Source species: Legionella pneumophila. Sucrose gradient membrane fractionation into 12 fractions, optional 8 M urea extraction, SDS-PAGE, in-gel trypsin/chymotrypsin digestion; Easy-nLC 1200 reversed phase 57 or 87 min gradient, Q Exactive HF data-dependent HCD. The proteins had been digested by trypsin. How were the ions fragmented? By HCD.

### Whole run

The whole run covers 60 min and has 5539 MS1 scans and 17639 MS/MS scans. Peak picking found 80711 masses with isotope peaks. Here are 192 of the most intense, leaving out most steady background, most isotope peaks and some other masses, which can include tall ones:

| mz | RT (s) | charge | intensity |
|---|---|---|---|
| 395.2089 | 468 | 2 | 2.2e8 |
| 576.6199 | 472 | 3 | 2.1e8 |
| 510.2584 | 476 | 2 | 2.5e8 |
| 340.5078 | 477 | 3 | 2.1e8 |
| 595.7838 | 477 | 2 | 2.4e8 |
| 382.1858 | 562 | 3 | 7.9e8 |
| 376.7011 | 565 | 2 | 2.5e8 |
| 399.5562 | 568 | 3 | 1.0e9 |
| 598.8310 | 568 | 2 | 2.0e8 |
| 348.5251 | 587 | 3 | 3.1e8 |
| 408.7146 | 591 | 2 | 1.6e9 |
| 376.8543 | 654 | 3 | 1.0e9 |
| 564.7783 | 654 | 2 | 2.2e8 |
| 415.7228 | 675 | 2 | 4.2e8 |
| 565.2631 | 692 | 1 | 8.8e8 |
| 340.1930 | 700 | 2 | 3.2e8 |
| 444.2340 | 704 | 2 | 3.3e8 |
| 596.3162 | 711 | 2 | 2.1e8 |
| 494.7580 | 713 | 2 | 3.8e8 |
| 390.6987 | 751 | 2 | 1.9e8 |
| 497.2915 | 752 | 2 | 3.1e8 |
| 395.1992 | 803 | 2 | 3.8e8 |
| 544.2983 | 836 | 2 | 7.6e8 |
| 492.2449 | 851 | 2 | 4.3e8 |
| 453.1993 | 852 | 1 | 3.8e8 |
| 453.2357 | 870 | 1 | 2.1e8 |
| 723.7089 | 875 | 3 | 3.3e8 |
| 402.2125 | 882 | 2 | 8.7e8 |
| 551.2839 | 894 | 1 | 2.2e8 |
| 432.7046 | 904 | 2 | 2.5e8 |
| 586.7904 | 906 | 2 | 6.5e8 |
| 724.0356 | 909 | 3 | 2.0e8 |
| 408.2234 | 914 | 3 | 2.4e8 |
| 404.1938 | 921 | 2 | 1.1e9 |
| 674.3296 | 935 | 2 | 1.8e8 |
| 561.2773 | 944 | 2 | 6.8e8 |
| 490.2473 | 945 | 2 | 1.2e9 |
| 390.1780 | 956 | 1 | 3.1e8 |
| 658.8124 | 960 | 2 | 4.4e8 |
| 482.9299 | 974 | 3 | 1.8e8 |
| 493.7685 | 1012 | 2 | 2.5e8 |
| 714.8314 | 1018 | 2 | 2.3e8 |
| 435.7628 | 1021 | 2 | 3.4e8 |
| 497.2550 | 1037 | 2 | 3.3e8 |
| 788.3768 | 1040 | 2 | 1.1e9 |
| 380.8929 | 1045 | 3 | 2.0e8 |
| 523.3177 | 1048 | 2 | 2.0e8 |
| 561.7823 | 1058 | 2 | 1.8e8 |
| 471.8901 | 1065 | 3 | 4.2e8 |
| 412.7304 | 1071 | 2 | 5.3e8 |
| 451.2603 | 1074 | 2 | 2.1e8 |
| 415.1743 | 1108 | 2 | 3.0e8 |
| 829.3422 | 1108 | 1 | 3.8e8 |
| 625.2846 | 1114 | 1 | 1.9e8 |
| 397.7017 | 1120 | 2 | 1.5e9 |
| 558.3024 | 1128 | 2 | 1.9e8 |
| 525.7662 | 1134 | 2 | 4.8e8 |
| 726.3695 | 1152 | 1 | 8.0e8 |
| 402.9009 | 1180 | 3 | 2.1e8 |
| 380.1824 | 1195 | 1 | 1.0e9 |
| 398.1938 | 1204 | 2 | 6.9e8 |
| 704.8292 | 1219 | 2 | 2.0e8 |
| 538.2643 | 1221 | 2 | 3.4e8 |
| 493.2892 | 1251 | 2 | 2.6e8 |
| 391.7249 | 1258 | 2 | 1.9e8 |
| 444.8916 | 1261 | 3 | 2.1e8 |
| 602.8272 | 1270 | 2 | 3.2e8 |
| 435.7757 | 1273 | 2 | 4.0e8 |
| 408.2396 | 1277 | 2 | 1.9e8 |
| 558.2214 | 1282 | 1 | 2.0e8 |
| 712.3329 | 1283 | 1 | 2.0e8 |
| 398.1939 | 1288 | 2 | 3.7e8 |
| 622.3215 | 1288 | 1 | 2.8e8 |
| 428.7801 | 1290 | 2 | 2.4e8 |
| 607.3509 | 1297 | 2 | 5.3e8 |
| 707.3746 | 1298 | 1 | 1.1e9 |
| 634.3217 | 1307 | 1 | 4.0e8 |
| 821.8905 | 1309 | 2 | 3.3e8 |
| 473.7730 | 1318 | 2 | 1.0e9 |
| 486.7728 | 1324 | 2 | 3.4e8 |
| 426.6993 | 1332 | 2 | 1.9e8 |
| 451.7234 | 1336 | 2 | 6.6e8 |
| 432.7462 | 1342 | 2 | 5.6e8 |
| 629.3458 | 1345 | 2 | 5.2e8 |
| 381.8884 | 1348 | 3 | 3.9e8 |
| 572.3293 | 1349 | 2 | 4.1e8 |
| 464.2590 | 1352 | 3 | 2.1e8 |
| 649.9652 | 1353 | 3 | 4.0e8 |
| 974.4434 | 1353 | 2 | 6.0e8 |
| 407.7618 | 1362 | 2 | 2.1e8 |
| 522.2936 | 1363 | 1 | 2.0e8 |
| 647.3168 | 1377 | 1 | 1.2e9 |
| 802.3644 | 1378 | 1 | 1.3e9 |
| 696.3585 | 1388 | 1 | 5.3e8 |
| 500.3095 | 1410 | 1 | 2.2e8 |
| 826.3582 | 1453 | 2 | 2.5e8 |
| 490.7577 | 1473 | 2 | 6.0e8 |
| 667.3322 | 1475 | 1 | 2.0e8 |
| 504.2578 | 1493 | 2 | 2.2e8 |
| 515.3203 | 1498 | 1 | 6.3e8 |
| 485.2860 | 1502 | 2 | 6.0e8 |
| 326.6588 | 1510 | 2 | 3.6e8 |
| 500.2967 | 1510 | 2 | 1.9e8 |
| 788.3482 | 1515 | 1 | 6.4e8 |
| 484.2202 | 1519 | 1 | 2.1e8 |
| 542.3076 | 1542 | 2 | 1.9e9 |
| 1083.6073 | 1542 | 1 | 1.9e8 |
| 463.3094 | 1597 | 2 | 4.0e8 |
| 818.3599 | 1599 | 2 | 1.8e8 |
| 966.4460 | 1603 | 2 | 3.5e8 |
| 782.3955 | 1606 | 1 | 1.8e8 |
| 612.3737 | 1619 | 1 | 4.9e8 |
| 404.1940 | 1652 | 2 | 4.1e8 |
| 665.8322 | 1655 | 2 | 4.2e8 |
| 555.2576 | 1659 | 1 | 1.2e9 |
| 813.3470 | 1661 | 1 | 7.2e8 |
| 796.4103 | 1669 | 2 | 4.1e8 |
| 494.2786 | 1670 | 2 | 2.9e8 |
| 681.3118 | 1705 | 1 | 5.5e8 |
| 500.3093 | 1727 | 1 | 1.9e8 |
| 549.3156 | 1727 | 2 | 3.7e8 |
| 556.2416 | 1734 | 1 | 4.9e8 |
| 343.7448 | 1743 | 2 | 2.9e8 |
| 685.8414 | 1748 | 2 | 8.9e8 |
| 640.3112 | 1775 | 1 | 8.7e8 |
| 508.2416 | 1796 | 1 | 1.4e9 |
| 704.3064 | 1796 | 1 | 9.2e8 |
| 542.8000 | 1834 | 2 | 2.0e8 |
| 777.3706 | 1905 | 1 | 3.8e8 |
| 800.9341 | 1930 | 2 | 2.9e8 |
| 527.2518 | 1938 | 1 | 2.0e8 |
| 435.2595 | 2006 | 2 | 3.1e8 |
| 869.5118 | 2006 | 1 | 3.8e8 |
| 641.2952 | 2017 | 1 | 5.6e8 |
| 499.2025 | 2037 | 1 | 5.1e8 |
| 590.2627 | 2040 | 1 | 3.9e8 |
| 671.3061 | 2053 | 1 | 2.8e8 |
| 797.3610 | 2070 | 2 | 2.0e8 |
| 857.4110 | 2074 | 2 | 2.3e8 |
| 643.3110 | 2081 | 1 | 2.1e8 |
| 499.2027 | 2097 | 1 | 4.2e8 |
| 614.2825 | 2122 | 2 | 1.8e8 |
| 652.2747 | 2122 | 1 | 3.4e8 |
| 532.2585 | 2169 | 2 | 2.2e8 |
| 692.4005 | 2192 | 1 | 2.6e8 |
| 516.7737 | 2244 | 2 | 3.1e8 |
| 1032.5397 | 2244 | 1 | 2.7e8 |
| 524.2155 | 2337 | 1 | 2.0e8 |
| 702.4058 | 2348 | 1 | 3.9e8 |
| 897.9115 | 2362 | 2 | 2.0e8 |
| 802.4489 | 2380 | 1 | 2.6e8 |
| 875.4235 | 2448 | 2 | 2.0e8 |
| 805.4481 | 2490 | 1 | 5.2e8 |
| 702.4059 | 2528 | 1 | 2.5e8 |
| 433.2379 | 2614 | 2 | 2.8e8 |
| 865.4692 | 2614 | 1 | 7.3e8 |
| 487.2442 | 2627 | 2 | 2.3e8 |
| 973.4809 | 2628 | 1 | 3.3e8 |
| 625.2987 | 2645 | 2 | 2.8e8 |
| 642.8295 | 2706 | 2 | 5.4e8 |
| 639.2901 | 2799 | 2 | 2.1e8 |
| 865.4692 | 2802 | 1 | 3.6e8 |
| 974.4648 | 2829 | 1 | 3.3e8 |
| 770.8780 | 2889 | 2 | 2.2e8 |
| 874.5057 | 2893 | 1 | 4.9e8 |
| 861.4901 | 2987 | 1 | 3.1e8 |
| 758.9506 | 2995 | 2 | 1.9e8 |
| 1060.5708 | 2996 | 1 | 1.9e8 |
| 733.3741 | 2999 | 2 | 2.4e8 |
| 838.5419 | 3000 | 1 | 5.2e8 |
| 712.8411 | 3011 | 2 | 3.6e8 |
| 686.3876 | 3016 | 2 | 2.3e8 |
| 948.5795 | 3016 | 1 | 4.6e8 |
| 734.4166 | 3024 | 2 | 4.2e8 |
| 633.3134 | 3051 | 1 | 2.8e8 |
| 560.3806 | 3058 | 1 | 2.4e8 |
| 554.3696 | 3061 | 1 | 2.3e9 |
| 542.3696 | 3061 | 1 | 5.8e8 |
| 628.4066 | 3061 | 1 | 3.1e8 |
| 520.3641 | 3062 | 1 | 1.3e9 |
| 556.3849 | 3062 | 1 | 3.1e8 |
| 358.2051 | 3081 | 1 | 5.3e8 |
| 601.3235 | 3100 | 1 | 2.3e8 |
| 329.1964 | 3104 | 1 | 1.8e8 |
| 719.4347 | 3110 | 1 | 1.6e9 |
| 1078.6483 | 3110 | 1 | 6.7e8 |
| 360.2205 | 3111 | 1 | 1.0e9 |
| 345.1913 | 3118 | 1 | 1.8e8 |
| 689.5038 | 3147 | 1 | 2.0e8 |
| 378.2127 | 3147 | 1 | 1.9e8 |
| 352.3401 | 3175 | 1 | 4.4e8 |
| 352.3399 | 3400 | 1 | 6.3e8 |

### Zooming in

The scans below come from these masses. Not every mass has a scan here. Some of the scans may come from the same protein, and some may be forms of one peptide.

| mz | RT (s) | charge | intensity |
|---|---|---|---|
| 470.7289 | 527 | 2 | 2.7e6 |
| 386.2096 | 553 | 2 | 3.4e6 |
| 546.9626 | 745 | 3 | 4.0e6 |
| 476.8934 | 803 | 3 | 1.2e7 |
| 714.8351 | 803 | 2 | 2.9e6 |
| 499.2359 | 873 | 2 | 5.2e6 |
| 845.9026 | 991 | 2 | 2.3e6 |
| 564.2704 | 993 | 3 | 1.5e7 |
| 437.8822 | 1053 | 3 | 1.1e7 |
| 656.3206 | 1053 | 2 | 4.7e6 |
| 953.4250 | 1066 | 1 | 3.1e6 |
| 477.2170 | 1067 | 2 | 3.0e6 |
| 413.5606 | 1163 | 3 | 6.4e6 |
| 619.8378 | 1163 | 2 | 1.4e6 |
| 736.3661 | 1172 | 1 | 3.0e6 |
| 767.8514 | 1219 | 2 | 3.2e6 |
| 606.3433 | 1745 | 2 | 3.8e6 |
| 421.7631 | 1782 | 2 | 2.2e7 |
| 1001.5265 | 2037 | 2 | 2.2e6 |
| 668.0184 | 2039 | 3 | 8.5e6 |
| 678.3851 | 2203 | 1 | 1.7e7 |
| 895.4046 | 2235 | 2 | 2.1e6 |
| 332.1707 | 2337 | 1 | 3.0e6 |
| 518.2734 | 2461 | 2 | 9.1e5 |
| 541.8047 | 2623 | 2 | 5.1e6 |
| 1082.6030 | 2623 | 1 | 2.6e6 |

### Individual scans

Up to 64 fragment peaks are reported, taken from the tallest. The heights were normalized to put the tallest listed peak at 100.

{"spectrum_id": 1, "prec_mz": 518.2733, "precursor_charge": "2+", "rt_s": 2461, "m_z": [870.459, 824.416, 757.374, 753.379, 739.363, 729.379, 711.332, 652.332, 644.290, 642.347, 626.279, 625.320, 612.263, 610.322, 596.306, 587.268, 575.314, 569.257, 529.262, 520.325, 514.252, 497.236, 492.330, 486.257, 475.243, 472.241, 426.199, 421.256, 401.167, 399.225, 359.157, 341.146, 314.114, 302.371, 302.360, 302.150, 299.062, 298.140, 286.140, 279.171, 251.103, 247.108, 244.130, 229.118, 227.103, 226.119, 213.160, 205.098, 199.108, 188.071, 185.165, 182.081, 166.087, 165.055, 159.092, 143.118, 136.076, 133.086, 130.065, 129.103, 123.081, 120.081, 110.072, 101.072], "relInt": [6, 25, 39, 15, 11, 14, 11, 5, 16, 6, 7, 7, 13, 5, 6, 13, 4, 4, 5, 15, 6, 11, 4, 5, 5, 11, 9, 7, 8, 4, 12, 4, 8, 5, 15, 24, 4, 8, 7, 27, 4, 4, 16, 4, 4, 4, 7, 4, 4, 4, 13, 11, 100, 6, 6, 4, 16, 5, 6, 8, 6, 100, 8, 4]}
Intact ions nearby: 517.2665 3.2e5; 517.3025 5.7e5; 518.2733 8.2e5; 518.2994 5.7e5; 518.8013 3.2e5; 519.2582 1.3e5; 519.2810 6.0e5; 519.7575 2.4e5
What each peak is: [(166.087, "y1 +F"), (279.171, "y2 +I"), (244.130, "b2 +DK"), (359.157, "b3 +D"), (472.241, "b4 +L"), (587.268, "b5 +D"), (644.290, "b6 +G"), (757.374, "b7 +I"), (870.459, "b8 +I"), (226.119, "b2-H2O"), (227.103, "b2-NH3"), (341.146, "b3-H2O"), (569.257, "b5-H2O"), (626.279, "b6-H2O"), (739.363, "b7-H2O"), (729.379, "a7"), (229.118, "int. DL"), (286.140, "int. LDG"), (399.225, "int. LDGI"), (401.167, "int. DLDG"), (120.081, "imm. F")]
ID: DKDLDGIIF
Confidence in the match: almost certain, 99%
Protein: Lipoprotein (lpg2995, Q5ZR88)

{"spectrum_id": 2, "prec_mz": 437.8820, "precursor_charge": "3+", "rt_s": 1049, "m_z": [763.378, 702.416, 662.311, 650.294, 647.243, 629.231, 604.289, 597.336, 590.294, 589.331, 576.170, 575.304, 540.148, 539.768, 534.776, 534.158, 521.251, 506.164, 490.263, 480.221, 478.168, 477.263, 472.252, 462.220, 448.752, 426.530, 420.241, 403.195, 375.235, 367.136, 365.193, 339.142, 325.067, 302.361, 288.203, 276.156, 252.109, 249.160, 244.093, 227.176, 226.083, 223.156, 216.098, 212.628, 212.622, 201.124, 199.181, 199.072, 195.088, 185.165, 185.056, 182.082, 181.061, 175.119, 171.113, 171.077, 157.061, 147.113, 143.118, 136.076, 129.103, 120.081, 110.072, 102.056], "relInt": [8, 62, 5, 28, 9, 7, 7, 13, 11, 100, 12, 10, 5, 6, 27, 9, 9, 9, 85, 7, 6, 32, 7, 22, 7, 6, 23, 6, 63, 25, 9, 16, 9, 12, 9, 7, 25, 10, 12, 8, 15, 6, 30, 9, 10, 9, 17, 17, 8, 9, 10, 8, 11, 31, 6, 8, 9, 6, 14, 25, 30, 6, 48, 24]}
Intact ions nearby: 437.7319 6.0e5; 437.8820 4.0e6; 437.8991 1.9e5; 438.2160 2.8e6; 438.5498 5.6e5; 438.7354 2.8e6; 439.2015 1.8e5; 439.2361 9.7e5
What each peak is: [(175.119, "y1 +R"), (288.203, "y2 +L"), (375.235, "y3 +S"), (490.263, "y4 +D"), (589.331, "y5 +V"), (702.416, "y6 +I"), (420.241, "y7^2+ +H"), (448.752, "y8^2+ +G"), (477.263, "y9^2+ +G"), (534.776, "y10^2+ +D"), (244.093, "b2 +NE"), (472.252, "y4-H2O"), (590.294, "y11-H2O^2+"), (226.083, "b2-H2O"), (216.098, "a2"), (195.088, "int. GH"), (201.124, "int. SL"), (252.109, "int. GGH"), (365.193, "int. GGHI"), (367.136, "int. DGGH"), (102.056, "imm. E"), (110.072, "imm. H")]
ID: NEDGGHIVDSLR
Confidence in the match: almost certain, 99%
Protein: Lipoprotein (lpg2995, Q5ZR88)

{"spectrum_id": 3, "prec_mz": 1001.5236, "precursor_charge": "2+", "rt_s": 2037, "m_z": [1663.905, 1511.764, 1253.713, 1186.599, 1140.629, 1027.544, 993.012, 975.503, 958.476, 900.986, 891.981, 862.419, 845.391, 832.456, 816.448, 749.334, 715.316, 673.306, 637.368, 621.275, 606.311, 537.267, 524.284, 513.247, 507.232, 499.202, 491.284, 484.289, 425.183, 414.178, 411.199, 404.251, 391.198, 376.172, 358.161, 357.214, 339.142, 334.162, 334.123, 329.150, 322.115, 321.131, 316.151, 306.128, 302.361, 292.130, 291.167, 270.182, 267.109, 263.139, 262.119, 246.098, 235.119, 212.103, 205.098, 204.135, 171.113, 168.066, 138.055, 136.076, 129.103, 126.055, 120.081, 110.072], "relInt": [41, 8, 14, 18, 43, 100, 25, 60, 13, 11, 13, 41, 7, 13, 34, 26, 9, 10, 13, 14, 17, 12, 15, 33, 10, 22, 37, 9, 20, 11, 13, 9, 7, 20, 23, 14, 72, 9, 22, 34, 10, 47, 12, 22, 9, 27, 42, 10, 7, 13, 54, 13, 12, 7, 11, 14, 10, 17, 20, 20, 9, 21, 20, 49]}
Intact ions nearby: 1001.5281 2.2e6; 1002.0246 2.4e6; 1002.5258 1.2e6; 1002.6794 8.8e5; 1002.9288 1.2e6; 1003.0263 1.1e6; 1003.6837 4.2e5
What each peak is: [(204.135, "y2 +GK"), (291.167, "y3 +S"), (404.251, "y4 +I"), (491.284, "y5 +S"), (606.311, "y6 +D"), (816.448, "y8 +PL"), (1027.544, "y10 +PN"), (1140.629, "y11 +L"), (1253.713, "y12 +I"), (1663.905, "y16"), (832.456, "y16^2+"), (900.986, "y17^2+ +H"), (339.142, "b3 +SNH"), (507.232, "b5 +PA"), (621.275, "b6 +N"), (749.334, "b7 +Q"), (862.419, "b8 +I"), (975.503, "b9 +L"), (1186.599, "b11 +PN"), (1511.764, "b14 +PLD"), (129.103, "y1-H2O"), (891.981, "y17-H2O^2+"), (321.131, "b3-H2O"), (322.115, "b3-NH3"), (845.391, "b8-NH3"), (958.476, "b9-NH3"), (993.012, "p-NH3^2+"), (212.103, "int. PN"), (235.119, "int. HP"), (316.151, "int. LDS"), (411.199, "int. PANQ"), (524.284, "int. PANQI"), (537.267, "int. PNPLD"), (637.368, "int. PANQIL"), (110.072, "imm. H")]
ID: SNHPANQILPNPLDSISGK
Confidence in the match: almost certain, 99%
Protein: Lipoprotein (lpg2995, Q5ZR88)

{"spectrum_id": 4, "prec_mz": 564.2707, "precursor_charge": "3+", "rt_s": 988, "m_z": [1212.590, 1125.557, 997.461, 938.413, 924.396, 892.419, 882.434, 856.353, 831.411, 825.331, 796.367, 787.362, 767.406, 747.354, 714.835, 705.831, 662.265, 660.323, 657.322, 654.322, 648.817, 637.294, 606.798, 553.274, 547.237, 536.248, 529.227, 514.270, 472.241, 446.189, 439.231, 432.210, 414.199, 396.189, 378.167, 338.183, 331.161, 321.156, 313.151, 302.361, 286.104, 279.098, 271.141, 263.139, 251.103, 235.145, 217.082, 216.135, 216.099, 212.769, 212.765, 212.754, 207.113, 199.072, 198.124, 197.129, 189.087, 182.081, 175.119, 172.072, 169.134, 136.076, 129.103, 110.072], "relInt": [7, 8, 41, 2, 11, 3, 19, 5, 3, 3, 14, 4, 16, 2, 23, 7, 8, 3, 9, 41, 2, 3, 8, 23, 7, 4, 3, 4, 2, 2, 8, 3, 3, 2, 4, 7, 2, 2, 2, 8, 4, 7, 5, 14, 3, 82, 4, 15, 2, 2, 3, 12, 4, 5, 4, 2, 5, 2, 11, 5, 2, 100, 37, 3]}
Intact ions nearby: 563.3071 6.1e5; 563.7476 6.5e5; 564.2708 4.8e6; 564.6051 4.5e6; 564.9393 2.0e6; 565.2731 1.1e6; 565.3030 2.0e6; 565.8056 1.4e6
What each peak is: [(175.119, "y1 +R"), (338.183, "y2 +Y"), (439.231, "y3 +T"), (553.274, "y4 +N"), (654.322, "y5 +T"), (767.406, "y6 +I"), (882.434, "y7 +D"), (997.461, "y8 +D"), (1125.557, "y9 +K"), (1212.590, "y10 +S"), (606.798, "y10^2+"), (657.322, "y11^2+ +T"), (714.835, "y12^2+ +D"), (796.367, "y13^2+ +Y"), (263.139, "b2 +VY"), (378.167, "b3 +D"), (924.396, "b8"), (321.156, "y2-NH3"), (536.248, "y4-NH3"), (637.294, "y5-NH3"), (705.831, "y12-H2O^2+"), (787.362, "y13-H2O^2+"), (235.145, "a2"), (189.087, "int. TS"), (198.124, "int. SK-H2O"), (199.072, "int. DT-H2O"), (216.099, "int. TN"), (216.135, "int. SK"), (217.082, "int. DT"), (251.103, "int. YD-CO"), (279.098, "int. YD"), (313.151, "int. SKD-H2O"), (331.161, "int. SKD"), (432.210, "int. DTSK"), (446.189, "int. SKDD"), (472.241, "int. KDDI"), (136.076, "imm. Y")]
ID: VYDTSKDDITNTYR
Confidence in the match: almost certain, 99%
Protein: Lipoprotein (lpg2995, Q5ZR88)

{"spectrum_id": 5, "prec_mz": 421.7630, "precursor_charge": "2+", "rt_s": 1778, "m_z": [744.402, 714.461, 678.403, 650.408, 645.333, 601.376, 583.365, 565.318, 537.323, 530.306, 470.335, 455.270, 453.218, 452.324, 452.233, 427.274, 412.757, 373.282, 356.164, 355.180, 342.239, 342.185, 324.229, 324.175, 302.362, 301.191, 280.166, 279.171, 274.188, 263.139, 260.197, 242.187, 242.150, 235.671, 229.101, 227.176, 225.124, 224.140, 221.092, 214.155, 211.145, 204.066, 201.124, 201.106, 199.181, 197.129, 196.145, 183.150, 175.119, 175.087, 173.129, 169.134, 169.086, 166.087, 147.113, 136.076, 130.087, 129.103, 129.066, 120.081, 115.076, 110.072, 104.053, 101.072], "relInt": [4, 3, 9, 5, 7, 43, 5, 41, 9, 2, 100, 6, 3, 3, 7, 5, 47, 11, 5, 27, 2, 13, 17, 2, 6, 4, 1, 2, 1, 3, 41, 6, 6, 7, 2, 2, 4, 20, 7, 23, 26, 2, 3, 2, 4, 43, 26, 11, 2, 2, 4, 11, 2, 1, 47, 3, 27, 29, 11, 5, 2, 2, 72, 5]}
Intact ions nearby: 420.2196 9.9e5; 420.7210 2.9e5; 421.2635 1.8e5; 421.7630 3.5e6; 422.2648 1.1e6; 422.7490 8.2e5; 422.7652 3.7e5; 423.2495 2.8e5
What each peak is: [(147.113, "y1 +K"), (260.197, "y2 +L"), (373.282, "y3 +L"), (470.335, "y4 +P"), (235.671, "y4^2+"), (601.376, "y5 +M"), (301.191, "y5^2+"), (714.461, "y6 +I"), (242.150, "b2 +QI"), (129.103, "y1-H2O"), (130.087, "y1-NH3"), (242.187, "y2-H2O"), (452.324, "y4-H2O"), (224.140, "b2-H2O"), (225.124, "b2-NH3"), (355.180, "b3-H2O"), (356.164, "b3-NH3"), (452.233, "b4-H2O"), (453.218, "b4-NH3"), (565.318, "b5-H2O"), (678.403, "b6-H2O"), (101.072, "a1"), (214.155, "a2"), (412.757, "p-H2O^2+"), (183.150, "int. PL-CO"), (199.181, "int. LL-CO"), (201.106, "int. MP-CO"), (211.145, "int. PL"), (227.176, "int. LL"), (229.101, "int. MP"), (324.229, "int. PLL"), (342.185, "int. IMP"), (455.270, "int. IMPL"), (104.053, "imm. M")]
ID: QIMPLLK
Confidence in the match: almost certain, 99%
Protein: Lipoprotein (lpg2995, Q5ZR88)

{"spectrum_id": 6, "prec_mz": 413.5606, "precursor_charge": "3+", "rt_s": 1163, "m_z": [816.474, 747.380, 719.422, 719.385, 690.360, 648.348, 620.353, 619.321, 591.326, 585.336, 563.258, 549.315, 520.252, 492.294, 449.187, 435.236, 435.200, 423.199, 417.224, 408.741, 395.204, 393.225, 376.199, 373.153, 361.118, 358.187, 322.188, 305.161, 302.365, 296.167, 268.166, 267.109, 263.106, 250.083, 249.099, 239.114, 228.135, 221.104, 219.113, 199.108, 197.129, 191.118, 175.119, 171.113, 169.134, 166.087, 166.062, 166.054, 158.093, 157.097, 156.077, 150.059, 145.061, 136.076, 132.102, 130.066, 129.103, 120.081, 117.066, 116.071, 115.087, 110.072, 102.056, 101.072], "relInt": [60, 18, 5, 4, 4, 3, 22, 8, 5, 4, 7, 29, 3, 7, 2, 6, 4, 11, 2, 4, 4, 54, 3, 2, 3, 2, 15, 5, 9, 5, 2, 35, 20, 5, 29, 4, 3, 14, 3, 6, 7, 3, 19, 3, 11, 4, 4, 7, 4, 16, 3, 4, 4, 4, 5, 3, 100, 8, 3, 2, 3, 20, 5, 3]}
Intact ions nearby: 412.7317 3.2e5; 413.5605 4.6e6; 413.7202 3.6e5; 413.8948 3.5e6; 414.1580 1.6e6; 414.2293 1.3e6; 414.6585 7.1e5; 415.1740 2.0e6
What each peak is: [(175.119, "y1 +R"), (322.188, "y2 +F"), (393.225, "y3 +A"), (492.294, "y4 +V"), (549.315, "y5 +G"), (620.353, "y6 +A"), (719.422, "y7 +V"), (816.474, "y8 +P"), (408.741, "y8^2+"), (591.326, "y11^2+ +VEH"), (157.097, "b2 +GV"), (423.199, "b4 +EH"), (520.252, "b5 +P"), (619.321, "b6 +V"), (690.360, "b7 +A"), (747.380, "b8 +G"), (158.093, "y1-NH3"), (305.161, "y2-NH3"), (376.199, "y3-NH3"), (129.103, "a2"), (395.204, "a4"), (719.385, "a8"), (169.134, "int. PV-CO"), (171.113, "int. VA"), (191.118, "int. AF-CO"), (197.129, "int. PV"), (219.113, "int. AF"), (228.135, "int. VAG"), (239.114, "int. EH-CO"), (249.099, "int. EH-H2O"), (267.109, "int. EH"), (268.166, "int. PVA"), (102.056, "imm. E"), (110.072, "imm. H"), (120.081, "imm. F")]
ID: GVEHPVAGVAFR
Confidence in the match: almost certain, 99%
Protein: Thioredoxin peroxidase (C3928_00165, A0A0C9MZ95)

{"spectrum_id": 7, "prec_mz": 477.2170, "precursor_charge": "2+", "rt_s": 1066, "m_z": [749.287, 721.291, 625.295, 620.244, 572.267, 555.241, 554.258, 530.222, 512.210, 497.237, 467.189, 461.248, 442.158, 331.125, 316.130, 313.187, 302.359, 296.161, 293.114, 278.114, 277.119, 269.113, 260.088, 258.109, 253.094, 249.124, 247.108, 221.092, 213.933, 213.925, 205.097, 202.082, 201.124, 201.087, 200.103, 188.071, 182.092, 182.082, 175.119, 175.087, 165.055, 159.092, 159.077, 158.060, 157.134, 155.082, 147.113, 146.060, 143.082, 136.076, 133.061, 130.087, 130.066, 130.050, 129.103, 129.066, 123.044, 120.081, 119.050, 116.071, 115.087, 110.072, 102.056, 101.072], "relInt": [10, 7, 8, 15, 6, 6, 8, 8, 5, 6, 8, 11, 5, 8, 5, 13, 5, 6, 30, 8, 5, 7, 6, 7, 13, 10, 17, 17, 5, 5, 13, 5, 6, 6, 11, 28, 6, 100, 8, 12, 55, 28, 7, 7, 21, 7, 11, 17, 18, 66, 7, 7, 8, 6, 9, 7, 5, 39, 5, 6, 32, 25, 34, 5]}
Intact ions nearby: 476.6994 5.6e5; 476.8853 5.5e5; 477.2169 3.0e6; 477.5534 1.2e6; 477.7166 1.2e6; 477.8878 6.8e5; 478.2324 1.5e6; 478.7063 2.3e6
What each peak is: [(182.082, "y1 +Y"), (200.103, "b2 +QA"), (313.187, "b3 +I"), (572.267, "b6 +SDG"), (293.114, "y2-H2O"), (182.092, "b2-H2O"), (296.161, "b3-NH3"), (497.237, "b5-H2O"), (554.258, "b6-H2O"), (555.241, "b6-NH3"), (625.295, "b7-H2O"), (101.072, "a1"), (258.109, "int. GAE"), (260.088, "int. SDG"), (331.125, "int. SDGA"), (102.056, "imm. E"), (136.076, "imm. Y")]
ID: QAISDGAEY
Confidence in the match: almost certain, 99%
Protein: Lipoprotein (lpg2995, Q5ZR88)

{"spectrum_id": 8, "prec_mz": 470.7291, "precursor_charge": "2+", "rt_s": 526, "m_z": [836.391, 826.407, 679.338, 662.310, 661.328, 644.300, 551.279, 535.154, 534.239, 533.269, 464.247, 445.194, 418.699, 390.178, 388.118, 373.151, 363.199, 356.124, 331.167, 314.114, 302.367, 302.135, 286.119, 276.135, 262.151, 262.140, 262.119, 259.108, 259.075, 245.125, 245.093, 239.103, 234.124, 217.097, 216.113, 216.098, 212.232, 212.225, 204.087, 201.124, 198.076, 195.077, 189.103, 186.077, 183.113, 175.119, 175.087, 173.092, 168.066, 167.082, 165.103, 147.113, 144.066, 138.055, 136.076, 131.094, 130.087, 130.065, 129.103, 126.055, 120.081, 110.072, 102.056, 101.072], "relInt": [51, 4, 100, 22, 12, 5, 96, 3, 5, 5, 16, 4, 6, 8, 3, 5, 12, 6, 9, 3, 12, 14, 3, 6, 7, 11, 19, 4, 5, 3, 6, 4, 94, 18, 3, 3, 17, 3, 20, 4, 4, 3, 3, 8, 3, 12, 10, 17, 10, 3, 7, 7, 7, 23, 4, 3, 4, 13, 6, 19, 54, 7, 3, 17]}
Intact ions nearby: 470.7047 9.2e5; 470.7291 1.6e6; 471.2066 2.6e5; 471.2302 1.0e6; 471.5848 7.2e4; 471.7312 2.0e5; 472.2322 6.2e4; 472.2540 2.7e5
What each peak is: [(175.119, "y1 +R"), (262.151, "y2 +S"), (363.199, "y3 +T"), (464.247, "y4 +T"), (551.279, "y5 +S"), (679.338, "y6 +Q"), (826.407, "y7 +F"), (262.119, "b2 +NF"), (390.178, "b3 +Q"), (245.125, "y2-NH3"), (533.269, "y5-H2O"), (661.328, "y6-H2O"), (662.310, "y6-NH3"), (331.167, "y6-H2O^2+"), (245.093, "b2-NH3"), (373.151, "b3-NH3"), (234.124, "a2"), (216.098, "int. QS"), (276.135, "int. FQ"), (101.072, "imm. Q"), (120.081, "imm. F")]
ID: NFQSTTSR
Confidence in the match: almost certain, 99%
Protein: Lipoprotein (lpg2995, Q5ZR88)

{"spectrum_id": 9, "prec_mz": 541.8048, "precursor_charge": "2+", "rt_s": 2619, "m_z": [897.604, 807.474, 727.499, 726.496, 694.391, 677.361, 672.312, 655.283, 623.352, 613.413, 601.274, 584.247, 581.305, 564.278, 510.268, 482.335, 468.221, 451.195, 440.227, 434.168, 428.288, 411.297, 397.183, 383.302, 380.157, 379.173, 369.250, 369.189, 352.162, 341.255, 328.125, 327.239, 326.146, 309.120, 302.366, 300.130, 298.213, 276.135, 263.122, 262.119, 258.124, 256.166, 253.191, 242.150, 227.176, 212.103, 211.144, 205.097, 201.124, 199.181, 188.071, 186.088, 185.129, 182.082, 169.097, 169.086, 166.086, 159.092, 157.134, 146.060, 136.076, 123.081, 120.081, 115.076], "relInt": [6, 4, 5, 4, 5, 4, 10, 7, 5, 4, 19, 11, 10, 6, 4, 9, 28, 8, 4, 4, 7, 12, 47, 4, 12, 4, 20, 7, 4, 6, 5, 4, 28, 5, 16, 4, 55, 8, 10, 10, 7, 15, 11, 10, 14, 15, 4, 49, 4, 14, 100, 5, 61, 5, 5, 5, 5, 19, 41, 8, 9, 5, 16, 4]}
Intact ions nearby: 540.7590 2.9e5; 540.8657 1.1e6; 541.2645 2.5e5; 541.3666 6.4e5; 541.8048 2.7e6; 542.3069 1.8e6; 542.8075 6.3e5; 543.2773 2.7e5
What each peak is: [(205.097, "y1 +W"), (276.135, "y2 +A"), (601.274, "y5 +PNN"), (672.312, "y6 +A"), (185.129, "b2 +AL"), (298.213, "b3 +I"), (411.297, "b4 +I"), (482.335, "b5 +A"), (807.474, "b8 +PNN"), (258.124, "y2-H2O"), (584.247, "y5-NH3"), (655.283, "y6-NH3"), (157.134, "a2"), (383.302, "a4"), (300.130, "int. NNA"), (326.146, "int. PNN"), (397.183, "int. APNN"), (159.092, "imm. W")]
ID: ALIIAPNNAW
Confidence in the match: almost certain, 99%
Protein: Lipoprotein (lpg2995, Q5ZR88)

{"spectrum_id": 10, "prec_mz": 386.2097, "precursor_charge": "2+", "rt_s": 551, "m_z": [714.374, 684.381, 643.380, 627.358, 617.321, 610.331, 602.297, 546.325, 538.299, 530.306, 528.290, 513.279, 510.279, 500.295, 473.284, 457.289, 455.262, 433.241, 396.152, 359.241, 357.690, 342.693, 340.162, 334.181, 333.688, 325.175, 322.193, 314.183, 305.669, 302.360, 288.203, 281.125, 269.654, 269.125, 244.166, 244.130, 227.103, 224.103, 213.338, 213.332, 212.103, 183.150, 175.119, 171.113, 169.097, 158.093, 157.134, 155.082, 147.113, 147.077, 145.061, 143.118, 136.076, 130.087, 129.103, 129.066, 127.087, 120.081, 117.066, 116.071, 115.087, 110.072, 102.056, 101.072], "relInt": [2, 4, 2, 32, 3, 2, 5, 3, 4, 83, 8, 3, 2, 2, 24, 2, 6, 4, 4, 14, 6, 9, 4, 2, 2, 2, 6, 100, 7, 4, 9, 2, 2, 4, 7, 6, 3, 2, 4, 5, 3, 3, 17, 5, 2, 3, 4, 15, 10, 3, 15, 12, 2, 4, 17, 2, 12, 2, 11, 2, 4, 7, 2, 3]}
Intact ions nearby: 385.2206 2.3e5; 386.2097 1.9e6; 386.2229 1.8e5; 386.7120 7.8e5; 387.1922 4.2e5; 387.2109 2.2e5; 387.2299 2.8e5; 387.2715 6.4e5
What each peak is: [(175.119, "y1 +R"), (288.203, "y2 +I"), (359.241, "y3 +A"), (473.284, "y4 +N"), (530.306, "y5 +G"), (627.358, "y6 +P"), (314.183, "y6^2+"), (684.381, "y7 +G"), (342.693, "y7^2+"), (145.061, "b2 +SG"), (158.093, "y1-NH3"), (513.279, "y5-NH3"), (610.331, "y6-NH3"), (305.669, "y6-NH3^2+"), (334.181, "y7-NH3^2+"), (224.103, "b3-H2O"), (281.125, "b4-H2O"), (396.152, "b5-NH3"), (117.066, "a2"), (127.087, "int. GP-CO"), (155.082, "int. GP"), (212.103, "int. GPG"), (269.125, "int. PGN"), (340.162, "int. PGNA")]
ID: SGPGNAIR
Confidence in the match: almost certain, 99%
Protein: Lipoprotein (lpg2995, Q5ZR88)

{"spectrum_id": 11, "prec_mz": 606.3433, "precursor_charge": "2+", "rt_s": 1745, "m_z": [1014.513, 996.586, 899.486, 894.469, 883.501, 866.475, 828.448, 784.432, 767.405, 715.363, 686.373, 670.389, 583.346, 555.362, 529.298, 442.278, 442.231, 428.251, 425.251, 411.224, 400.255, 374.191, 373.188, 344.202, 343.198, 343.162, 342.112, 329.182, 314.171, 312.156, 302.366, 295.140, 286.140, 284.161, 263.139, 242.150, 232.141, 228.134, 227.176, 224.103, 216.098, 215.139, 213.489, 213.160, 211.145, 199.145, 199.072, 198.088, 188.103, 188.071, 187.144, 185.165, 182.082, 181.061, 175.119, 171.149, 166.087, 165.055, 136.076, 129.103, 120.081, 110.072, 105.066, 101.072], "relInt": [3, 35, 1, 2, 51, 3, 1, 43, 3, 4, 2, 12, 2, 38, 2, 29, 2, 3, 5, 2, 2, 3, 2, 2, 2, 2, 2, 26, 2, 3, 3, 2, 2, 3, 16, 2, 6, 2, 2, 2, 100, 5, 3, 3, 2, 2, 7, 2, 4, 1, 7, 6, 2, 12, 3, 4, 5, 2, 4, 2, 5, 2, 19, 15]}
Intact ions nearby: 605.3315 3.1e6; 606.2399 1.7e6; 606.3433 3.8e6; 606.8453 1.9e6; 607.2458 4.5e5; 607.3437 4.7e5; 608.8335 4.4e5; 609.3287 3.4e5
What each peak is: [(175.119, "y1 +R"), (232.141, "y2 +G"), (442.278, "y4 +PI"), (555.362, "y5 +L"), (670.389, "y6 +D"), (784.432, "y7 +N"), (883.501, "y8 +V"), (996.586, "y9 +I"), (216.098, "b2 +SQ"), (329.182, "b3 +I"), (428.251, "b4 +V"), (425.251, "y4-NH3"), (767.405, "y7-NH3"), (866.475, "y8-NH3"), (198.088, "b2-H2O"), (199.072, "b2-NH3"), (312.156, "b3-NH3"), (411.224, "b4-NH3"), (188.103, "a2"), (400.255, "a4"), (185.165, "int. IV-CO"), (211.145, "int. LP"), (213.160, "int. IV"), (242.150, "int. QI"), (343.162, "int. NDL"), (442.231, "int. IVND"), (101.072, "imm. Q")]
ID: SQIVNDLPIGR
Confidence in the match: almost certain, 99%
Protein: Thioredoxin peroxidase (C3928_00165, A0A0C9MZ95)

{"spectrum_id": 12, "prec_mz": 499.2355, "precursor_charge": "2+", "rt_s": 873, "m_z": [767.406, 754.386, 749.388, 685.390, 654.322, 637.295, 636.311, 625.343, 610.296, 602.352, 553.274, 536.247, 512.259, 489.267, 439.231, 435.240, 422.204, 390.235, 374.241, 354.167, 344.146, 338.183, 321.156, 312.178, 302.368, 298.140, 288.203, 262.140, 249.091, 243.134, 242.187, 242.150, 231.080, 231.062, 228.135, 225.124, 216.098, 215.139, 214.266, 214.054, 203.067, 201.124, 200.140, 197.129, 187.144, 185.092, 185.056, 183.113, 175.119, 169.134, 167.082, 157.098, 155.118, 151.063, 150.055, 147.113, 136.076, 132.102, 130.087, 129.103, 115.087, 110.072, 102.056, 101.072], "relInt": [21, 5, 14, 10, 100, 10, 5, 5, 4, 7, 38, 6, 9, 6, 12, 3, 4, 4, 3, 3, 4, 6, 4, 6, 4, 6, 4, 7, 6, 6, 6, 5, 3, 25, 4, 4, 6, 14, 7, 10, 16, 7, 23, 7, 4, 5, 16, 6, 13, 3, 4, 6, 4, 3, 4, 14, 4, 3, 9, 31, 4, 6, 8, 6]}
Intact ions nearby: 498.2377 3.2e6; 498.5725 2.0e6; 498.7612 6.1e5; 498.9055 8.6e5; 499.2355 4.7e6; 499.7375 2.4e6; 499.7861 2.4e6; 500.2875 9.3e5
Relative to scan 4, this peptide measures about 693.33 Da lighter. Recurring here: scan 4's y1, y2, y3, y4, y5 and y6. Shifted by that mass: that scan's b8 to 231.062 (b2 here).
What each peak is: [(175.119, "y1 +R"), (338.183, "y2 +Y"), (439.231, "y3 +T"), (553.274, "y4 +N"), (654.322, "y5 +T"), (767.406, "y6 +I"), (231.062, "b2 +DD"), (344.146, "b3 +I"), (321.156, "y2-NH3"), (422.204, "y3-NH3"), (536.247, "y4-NH3"), (636.311, "y5-H2O"), (637.295, "y5-NH3"), (749.388, "y6-H2O"), (203.067, "a2"), (187.144, "int. IT-CO"), (197.129, "int. IT-H2O"), (215.139, "int. IT"), (216.098, "int. TN"), (136.076, "imm. Y")]
ID: DDITNTYR
Confidence in the match: almost certain, 99%
Protein: Lipoprotein (lpg2995, Q5ZR88)

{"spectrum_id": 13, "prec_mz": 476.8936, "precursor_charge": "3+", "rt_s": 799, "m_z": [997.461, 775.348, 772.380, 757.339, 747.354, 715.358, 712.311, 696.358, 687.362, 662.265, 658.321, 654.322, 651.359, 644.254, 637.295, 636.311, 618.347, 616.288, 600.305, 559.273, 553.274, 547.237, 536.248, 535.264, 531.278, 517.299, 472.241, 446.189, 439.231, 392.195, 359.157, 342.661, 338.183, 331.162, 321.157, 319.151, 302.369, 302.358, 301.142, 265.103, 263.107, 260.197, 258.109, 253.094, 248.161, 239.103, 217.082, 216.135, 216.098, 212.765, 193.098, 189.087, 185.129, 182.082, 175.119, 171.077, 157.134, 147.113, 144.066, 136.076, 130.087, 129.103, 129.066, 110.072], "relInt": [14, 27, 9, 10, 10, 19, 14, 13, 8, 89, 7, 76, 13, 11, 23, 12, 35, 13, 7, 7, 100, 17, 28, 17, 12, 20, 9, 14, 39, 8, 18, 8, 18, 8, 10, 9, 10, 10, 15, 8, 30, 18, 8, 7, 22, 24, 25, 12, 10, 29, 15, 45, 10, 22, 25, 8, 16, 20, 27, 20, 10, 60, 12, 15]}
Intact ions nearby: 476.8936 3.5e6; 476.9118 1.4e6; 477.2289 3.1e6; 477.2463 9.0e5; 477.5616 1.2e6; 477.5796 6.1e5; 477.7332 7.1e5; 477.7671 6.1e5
Relative to scan 4, this peptide measures about 262.13 Da lighter. The peaks in common include that scan's y1, y2, y3, y4, y5 and y8. Moved by the same mass: scan 4's b8 to 662.265 (b6 here).
What each peak is: [(175.119, "y1 +R"), (338.183, "y2 +Y"), (439.231, "y3 +T"), (553.274, "y4 +N"), (654.322, "y5 +T"), (997.461, "y8 +DDI"), (217.082, "b2 +DT"), (547.237, "b5 +SKD"), (662.265, "b6 +D"), (775.348, "b7 +I"), (321.157, "y2-NH3"), (535.264, "y4-H2O"), (536.248, "y4-NH3"), (636.311, "y5-H2O"), (637.295, "y5-NH3"), (319.151, "y5-NH3^2+"), (644.254, "b6-H2O"), (757.339, "b7-H2O"), (189.087, "a2"), (747.354, "a7"), (216.098, "int. TN"), (216.135, "int. SK"), (331.162, "int. SKD"), (359.157, "int. KDD"), (446.189, "int. SKDD"), (472.241, "int. KDDI"), (136.076, "imm. Y")]
ID: DTSKDDITNTYR
Confidence in the match: almost certain, 99%
Protein: Lipoprotein (lpg2995, Q5ZR88)

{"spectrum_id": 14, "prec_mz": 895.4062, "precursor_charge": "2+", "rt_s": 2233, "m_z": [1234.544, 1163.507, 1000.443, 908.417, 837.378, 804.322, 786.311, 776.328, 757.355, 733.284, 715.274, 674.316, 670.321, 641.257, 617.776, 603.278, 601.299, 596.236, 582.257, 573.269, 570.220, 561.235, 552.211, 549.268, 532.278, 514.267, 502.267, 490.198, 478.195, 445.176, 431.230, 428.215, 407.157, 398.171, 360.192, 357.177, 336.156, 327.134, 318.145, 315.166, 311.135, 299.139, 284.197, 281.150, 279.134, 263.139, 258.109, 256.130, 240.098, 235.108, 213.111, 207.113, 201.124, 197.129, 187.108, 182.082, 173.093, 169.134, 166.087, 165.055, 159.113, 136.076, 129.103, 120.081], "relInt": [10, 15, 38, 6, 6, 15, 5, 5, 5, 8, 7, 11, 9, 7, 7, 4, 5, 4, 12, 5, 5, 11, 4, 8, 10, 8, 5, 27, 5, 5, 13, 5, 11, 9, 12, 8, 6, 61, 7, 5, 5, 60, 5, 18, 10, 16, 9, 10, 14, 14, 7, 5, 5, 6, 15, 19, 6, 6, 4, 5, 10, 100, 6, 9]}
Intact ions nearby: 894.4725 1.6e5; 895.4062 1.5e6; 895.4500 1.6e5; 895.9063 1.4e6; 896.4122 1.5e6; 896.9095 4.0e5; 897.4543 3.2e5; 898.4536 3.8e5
What each peak is: [(182.082, "y1 +Y"), (281.150, "y2 +V"), (327.134, "b2 +YY"), (490.198, "b3 +Y"), (561.235, "b4 +A"), (733.284, "b6 +GD"), (804.322, "b7 +A"), (1000.443, "b9 +PV"), (1163.507, "b10 +Y"), (1234.544, "b11 +A"), (263.139, "y2-H2O"), (715.274, "b6-H2O"), (786.311, "b7-H2O"), (299.139, "a2"), (776.328, "a7"), (159.113, "int. SV-CO"), (169.134, "int. PV-CO"), (173.093, "int. AT"), (187.108, "int. SV"), (197.129, "int. PV"), (207.113, "int. YA-CO"), (235.108, "int. YA"), (318.145, "int. YAT-H2O"), (336.156, "int. YAT"), (360.192, "int. PVY"), (398.171, "int. YYA"), (407.157, "int. YAGD"), (431.230, "int. APVY"), (532.278, "int. PVYAT"), (136.076, "imm. Y")]
ID: YYYAGDAPVYATSSVY
Confidence in the match: almost certain, 99%
Protein: Lipoprotein (lpg2995, Q5ZR88)

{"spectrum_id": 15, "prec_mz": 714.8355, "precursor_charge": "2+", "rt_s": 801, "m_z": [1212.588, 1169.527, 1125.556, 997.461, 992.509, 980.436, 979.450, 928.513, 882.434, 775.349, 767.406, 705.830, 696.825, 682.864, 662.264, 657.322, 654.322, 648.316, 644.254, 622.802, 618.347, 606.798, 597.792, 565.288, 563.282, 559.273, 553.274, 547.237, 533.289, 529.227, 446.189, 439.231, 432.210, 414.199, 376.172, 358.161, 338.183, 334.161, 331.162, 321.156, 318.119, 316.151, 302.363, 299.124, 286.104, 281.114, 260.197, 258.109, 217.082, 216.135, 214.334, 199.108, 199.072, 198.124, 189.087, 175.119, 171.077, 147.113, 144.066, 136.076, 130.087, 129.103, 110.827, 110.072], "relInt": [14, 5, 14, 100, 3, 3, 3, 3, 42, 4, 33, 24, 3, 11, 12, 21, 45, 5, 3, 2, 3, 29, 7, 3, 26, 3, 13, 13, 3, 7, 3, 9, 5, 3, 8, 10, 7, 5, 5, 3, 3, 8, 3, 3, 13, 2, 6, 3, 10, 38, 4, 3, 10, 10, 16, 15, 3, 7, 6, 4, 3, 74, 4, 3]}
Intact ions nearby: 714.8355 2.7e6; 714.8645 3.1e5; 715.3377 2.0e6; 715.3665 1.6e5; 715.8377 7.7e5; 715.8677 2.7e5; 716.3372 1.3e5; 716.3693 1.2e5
Same neutral mass as scan 13, at another charge and at about the same time. Recurring here: that scan's b6, b7, y1, y2, y3, y4, y5 and y8.
What each peak is: [(175.119, "y1 +R"), (338.183, "y2 +Y"), (439.231, "y3 +T"), (553.274, "y4 +N"), (654.322, "y5 +T"), (767.406, "y6 +I"), (882.434, "y7 +D"), (997.461, "y8 +D"), (1125.556, "y9 +K"), (563.282, "y9^2+"), (1212.588, "y10 +S"), (606.798, "y10^2+"), (657.322, "y11^2+ +T"), (217.082, "b2 +DT"), (432.210, "b4 +SK"), (547.237, "b5 +D"), (662.264, "b6 +D"), (775.349, "b7 +I"), (321.156, "y2-NH3"), (979.450, "y8-H2O"), (980.436, "y8-NH3"), (597.792, "y10-H2O^2+"), (648.316, "y11-H2O^2+"), (199.072, "b2-H2O"), (286.104, "b3-H2O"), (414.199, "b4-H2O"), (529.227, "b5-H2O"), (644.254, "b6-H2O"), (189.087, "a2"), (705.830, "p-H2O^2+"), (198.124, "int. SK-H2O"), (216.135, "int. SK"), (331.162, "int. SKD"), (446.189, "int. SKDD"), (136.076, "imm. Y")]
ID: DTSKDDITNTYR
Confidence in the match: almost certain, 99%
Protein: Lipoprotein (lpg2995, Q5ZR88)

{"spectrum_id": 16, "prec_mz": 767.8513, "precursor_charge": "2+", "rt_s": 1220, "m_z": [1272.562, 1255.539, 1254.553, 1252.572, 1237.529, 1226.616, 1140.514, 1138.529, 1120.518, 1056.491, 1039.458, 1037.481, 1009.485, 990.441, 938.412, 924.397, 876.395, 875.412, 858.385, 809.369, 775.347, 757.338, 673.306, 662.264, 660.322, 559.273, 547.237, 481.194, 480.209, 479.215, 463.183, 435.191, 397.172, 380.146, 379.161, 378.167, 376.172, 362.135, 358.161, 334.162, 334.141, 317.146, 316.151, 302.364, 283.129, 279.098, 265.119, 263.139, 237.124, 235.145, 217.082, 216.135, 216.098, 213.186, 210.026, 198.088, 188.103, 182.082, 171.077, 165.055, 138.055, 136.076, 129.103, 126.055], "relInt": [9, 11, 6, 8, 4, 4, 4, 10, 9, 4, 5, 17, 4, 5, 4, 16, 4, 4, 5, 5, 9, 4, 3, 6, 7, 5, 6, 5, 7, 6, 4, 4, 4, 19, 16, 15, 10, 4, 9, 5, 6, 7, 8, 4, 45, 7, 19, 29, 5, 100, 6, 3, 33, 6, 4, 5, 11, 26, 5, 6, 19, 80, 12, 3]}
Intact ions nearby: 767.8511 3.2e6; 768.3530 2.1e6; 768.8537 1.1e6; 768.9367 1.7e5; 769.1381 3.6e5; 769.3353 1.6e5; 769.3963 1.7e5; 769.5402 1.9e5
Against scan 4, the neutral mass is about 156.10 Da lighter. The peaks in common include that scan's b2, b3 and b8. Shifted by that mass: scan 4's y2 to 182.082 (y1 here), y3 to 283.129 (y2 here), y4 to 397.172 (y3 here), y10 to 1056.491 (y9 here).
What each peak is: [(182.082, "y1 +Y"), (283.129, "y2 +T"), (397.172, "y3 +N"), (1056.491, "y9"), (1272.562, "y11 +DT"), (263.139, "b2 +VY"), (378.167, "b3 +D"), (479.215, "b4 +T"), (809.369, "b7 +SKD"), (924.397, "b8 +D"), (1037.481, "b9 +I"), (1138.529, "b10 +T"), (1252.572, "b11 +N"), (265.119, "y2-H2O"), (379.161, "y3-H2O"), (380.146, "y3-NH3"), (480.209, "y4-H2O"), (481.194, "y4-NH3"), (1039.458, "y9-NH3"), (1140.514, "y10-NH3"), (1254.553, "y11-H2O"), (1255.539, "y11-NH3"), (1120.518, "b10-H2O"), (235.145, "a2"), (1009.485, "a9"), (188.103, "int. TN-CO"), (198.088, "int. TN-H2O"), (216.098, "int. TN"), (216.135, "int. SK"), (217.082, "int. DT"), (279.098, "int. YD"), (317.146, "int. TNT"), (136.076, "imm. Y")]
ID: VYDTSKDDITNTY
Confidence in the match: almost certain, 99%
Protein: Lipoprotein (lpg2995, Q5ZR88)

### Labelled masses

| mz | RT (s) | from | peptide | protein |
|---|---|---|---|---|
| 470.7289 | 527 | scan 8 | NFQSTTSR | Lipoprotein (Q5ZR88) |
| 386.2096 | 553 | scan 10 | SGPGNAIR | Lipoprotein (Q5ZR88) |
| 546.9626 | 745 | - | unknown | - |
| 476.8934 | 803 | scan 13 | DTSKDDITNTYR | Lipoprotein (Q5ZR88) |
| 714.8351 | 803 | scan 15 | DTSKDDITNTYR | Lipoprotein (Q5ZR88) |
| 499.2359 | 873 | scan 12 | DDITNTYR | Lipoprotein (Q5ZR88) |
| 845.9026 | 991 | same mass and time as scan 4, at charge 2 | VYDTSKDDITNTYR | Lipoprotein (Q5ZR88) |
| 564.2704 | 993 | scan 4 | VYDTSKDDITNTYR | Lipoprotein (Q5ZR88) |
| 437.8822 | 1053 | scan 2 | NEDGGHIVDSLR | Lipoprotein (Q5ZR88) |
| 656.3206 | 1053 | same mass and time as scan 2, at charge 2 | NEDGGHIVDSLR | Lipoprotein (Q5ZR88) |
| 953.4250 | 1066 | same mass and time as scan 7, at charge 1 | QAISDGAEY | Lipoprotein (Q5ZR88) |
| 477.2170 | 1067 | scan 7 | QAISDGAEY | Lipoprotein (Q5ZR88) |
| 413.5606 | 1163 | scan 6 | GVEHPVAGVAFR | Thioredoxin peroxidase (A0A0C9MZ95) |
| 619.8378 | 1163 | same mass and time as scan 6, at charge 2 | GVEHPVAGVAFR | Thioredoxin peroxidase (A0A0C9MZ95) |
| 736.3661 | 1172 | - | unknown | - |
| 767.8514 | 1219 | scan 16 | VYDTSKDDITNTY | Lipoprotein (Q5ZR88) |
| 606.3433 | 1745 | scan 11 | SQIVNDLPIGR | Thioredoxin peroxidase (A0A0C9MZ95) |
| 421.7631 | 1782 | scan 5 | QIMPLLK | Lipoprotein (Q5ZR88) |
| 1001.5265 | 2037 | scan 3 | SNHPANQILPNPLDSISGK | Lipoprotein (Q5ZR88) |
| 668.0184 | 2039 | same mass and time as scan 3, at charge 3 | SNHPANQILPNPLDSISGK | Lipoprotein (Q5ZR88) |
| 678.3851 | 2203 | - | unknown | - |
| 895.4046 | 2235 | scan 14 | YYYAGDAPVYATSSVY | Lipoprotein (Q5ZR88) |
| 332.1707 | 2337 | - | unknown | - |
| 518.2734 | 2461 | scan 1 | DKDLDGIIF | Lipoprotein (Q5ZR88) |
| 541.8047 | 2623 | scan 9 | ALIIAPNNAW | Lipoprotein (Q5ZR88) |
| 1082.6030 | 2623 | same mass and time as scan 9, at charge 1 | ALIIAPNNAW | Lipoprotein (Q5ZR88) |

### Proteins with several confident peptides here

- Scans 1, 2, 3, 4, 5, 7, 8, 9, 10, 12, 13, 14, 15 and 16: 13 peptides of Lipoprotein (lpg2995, Q5ZR88). These scans cover residues 237-255, 274-281, 301-323, 385-394, 407-418, 452-459, 477-499 and 508-516 of its 603 residues.
- Scans 6 and 11: 2 peptides of Thioredoxin peroxidase (C3928_00165, A0A0C9MZ95). These scans cover residues 116-127 and 140-150 of its 201 residues.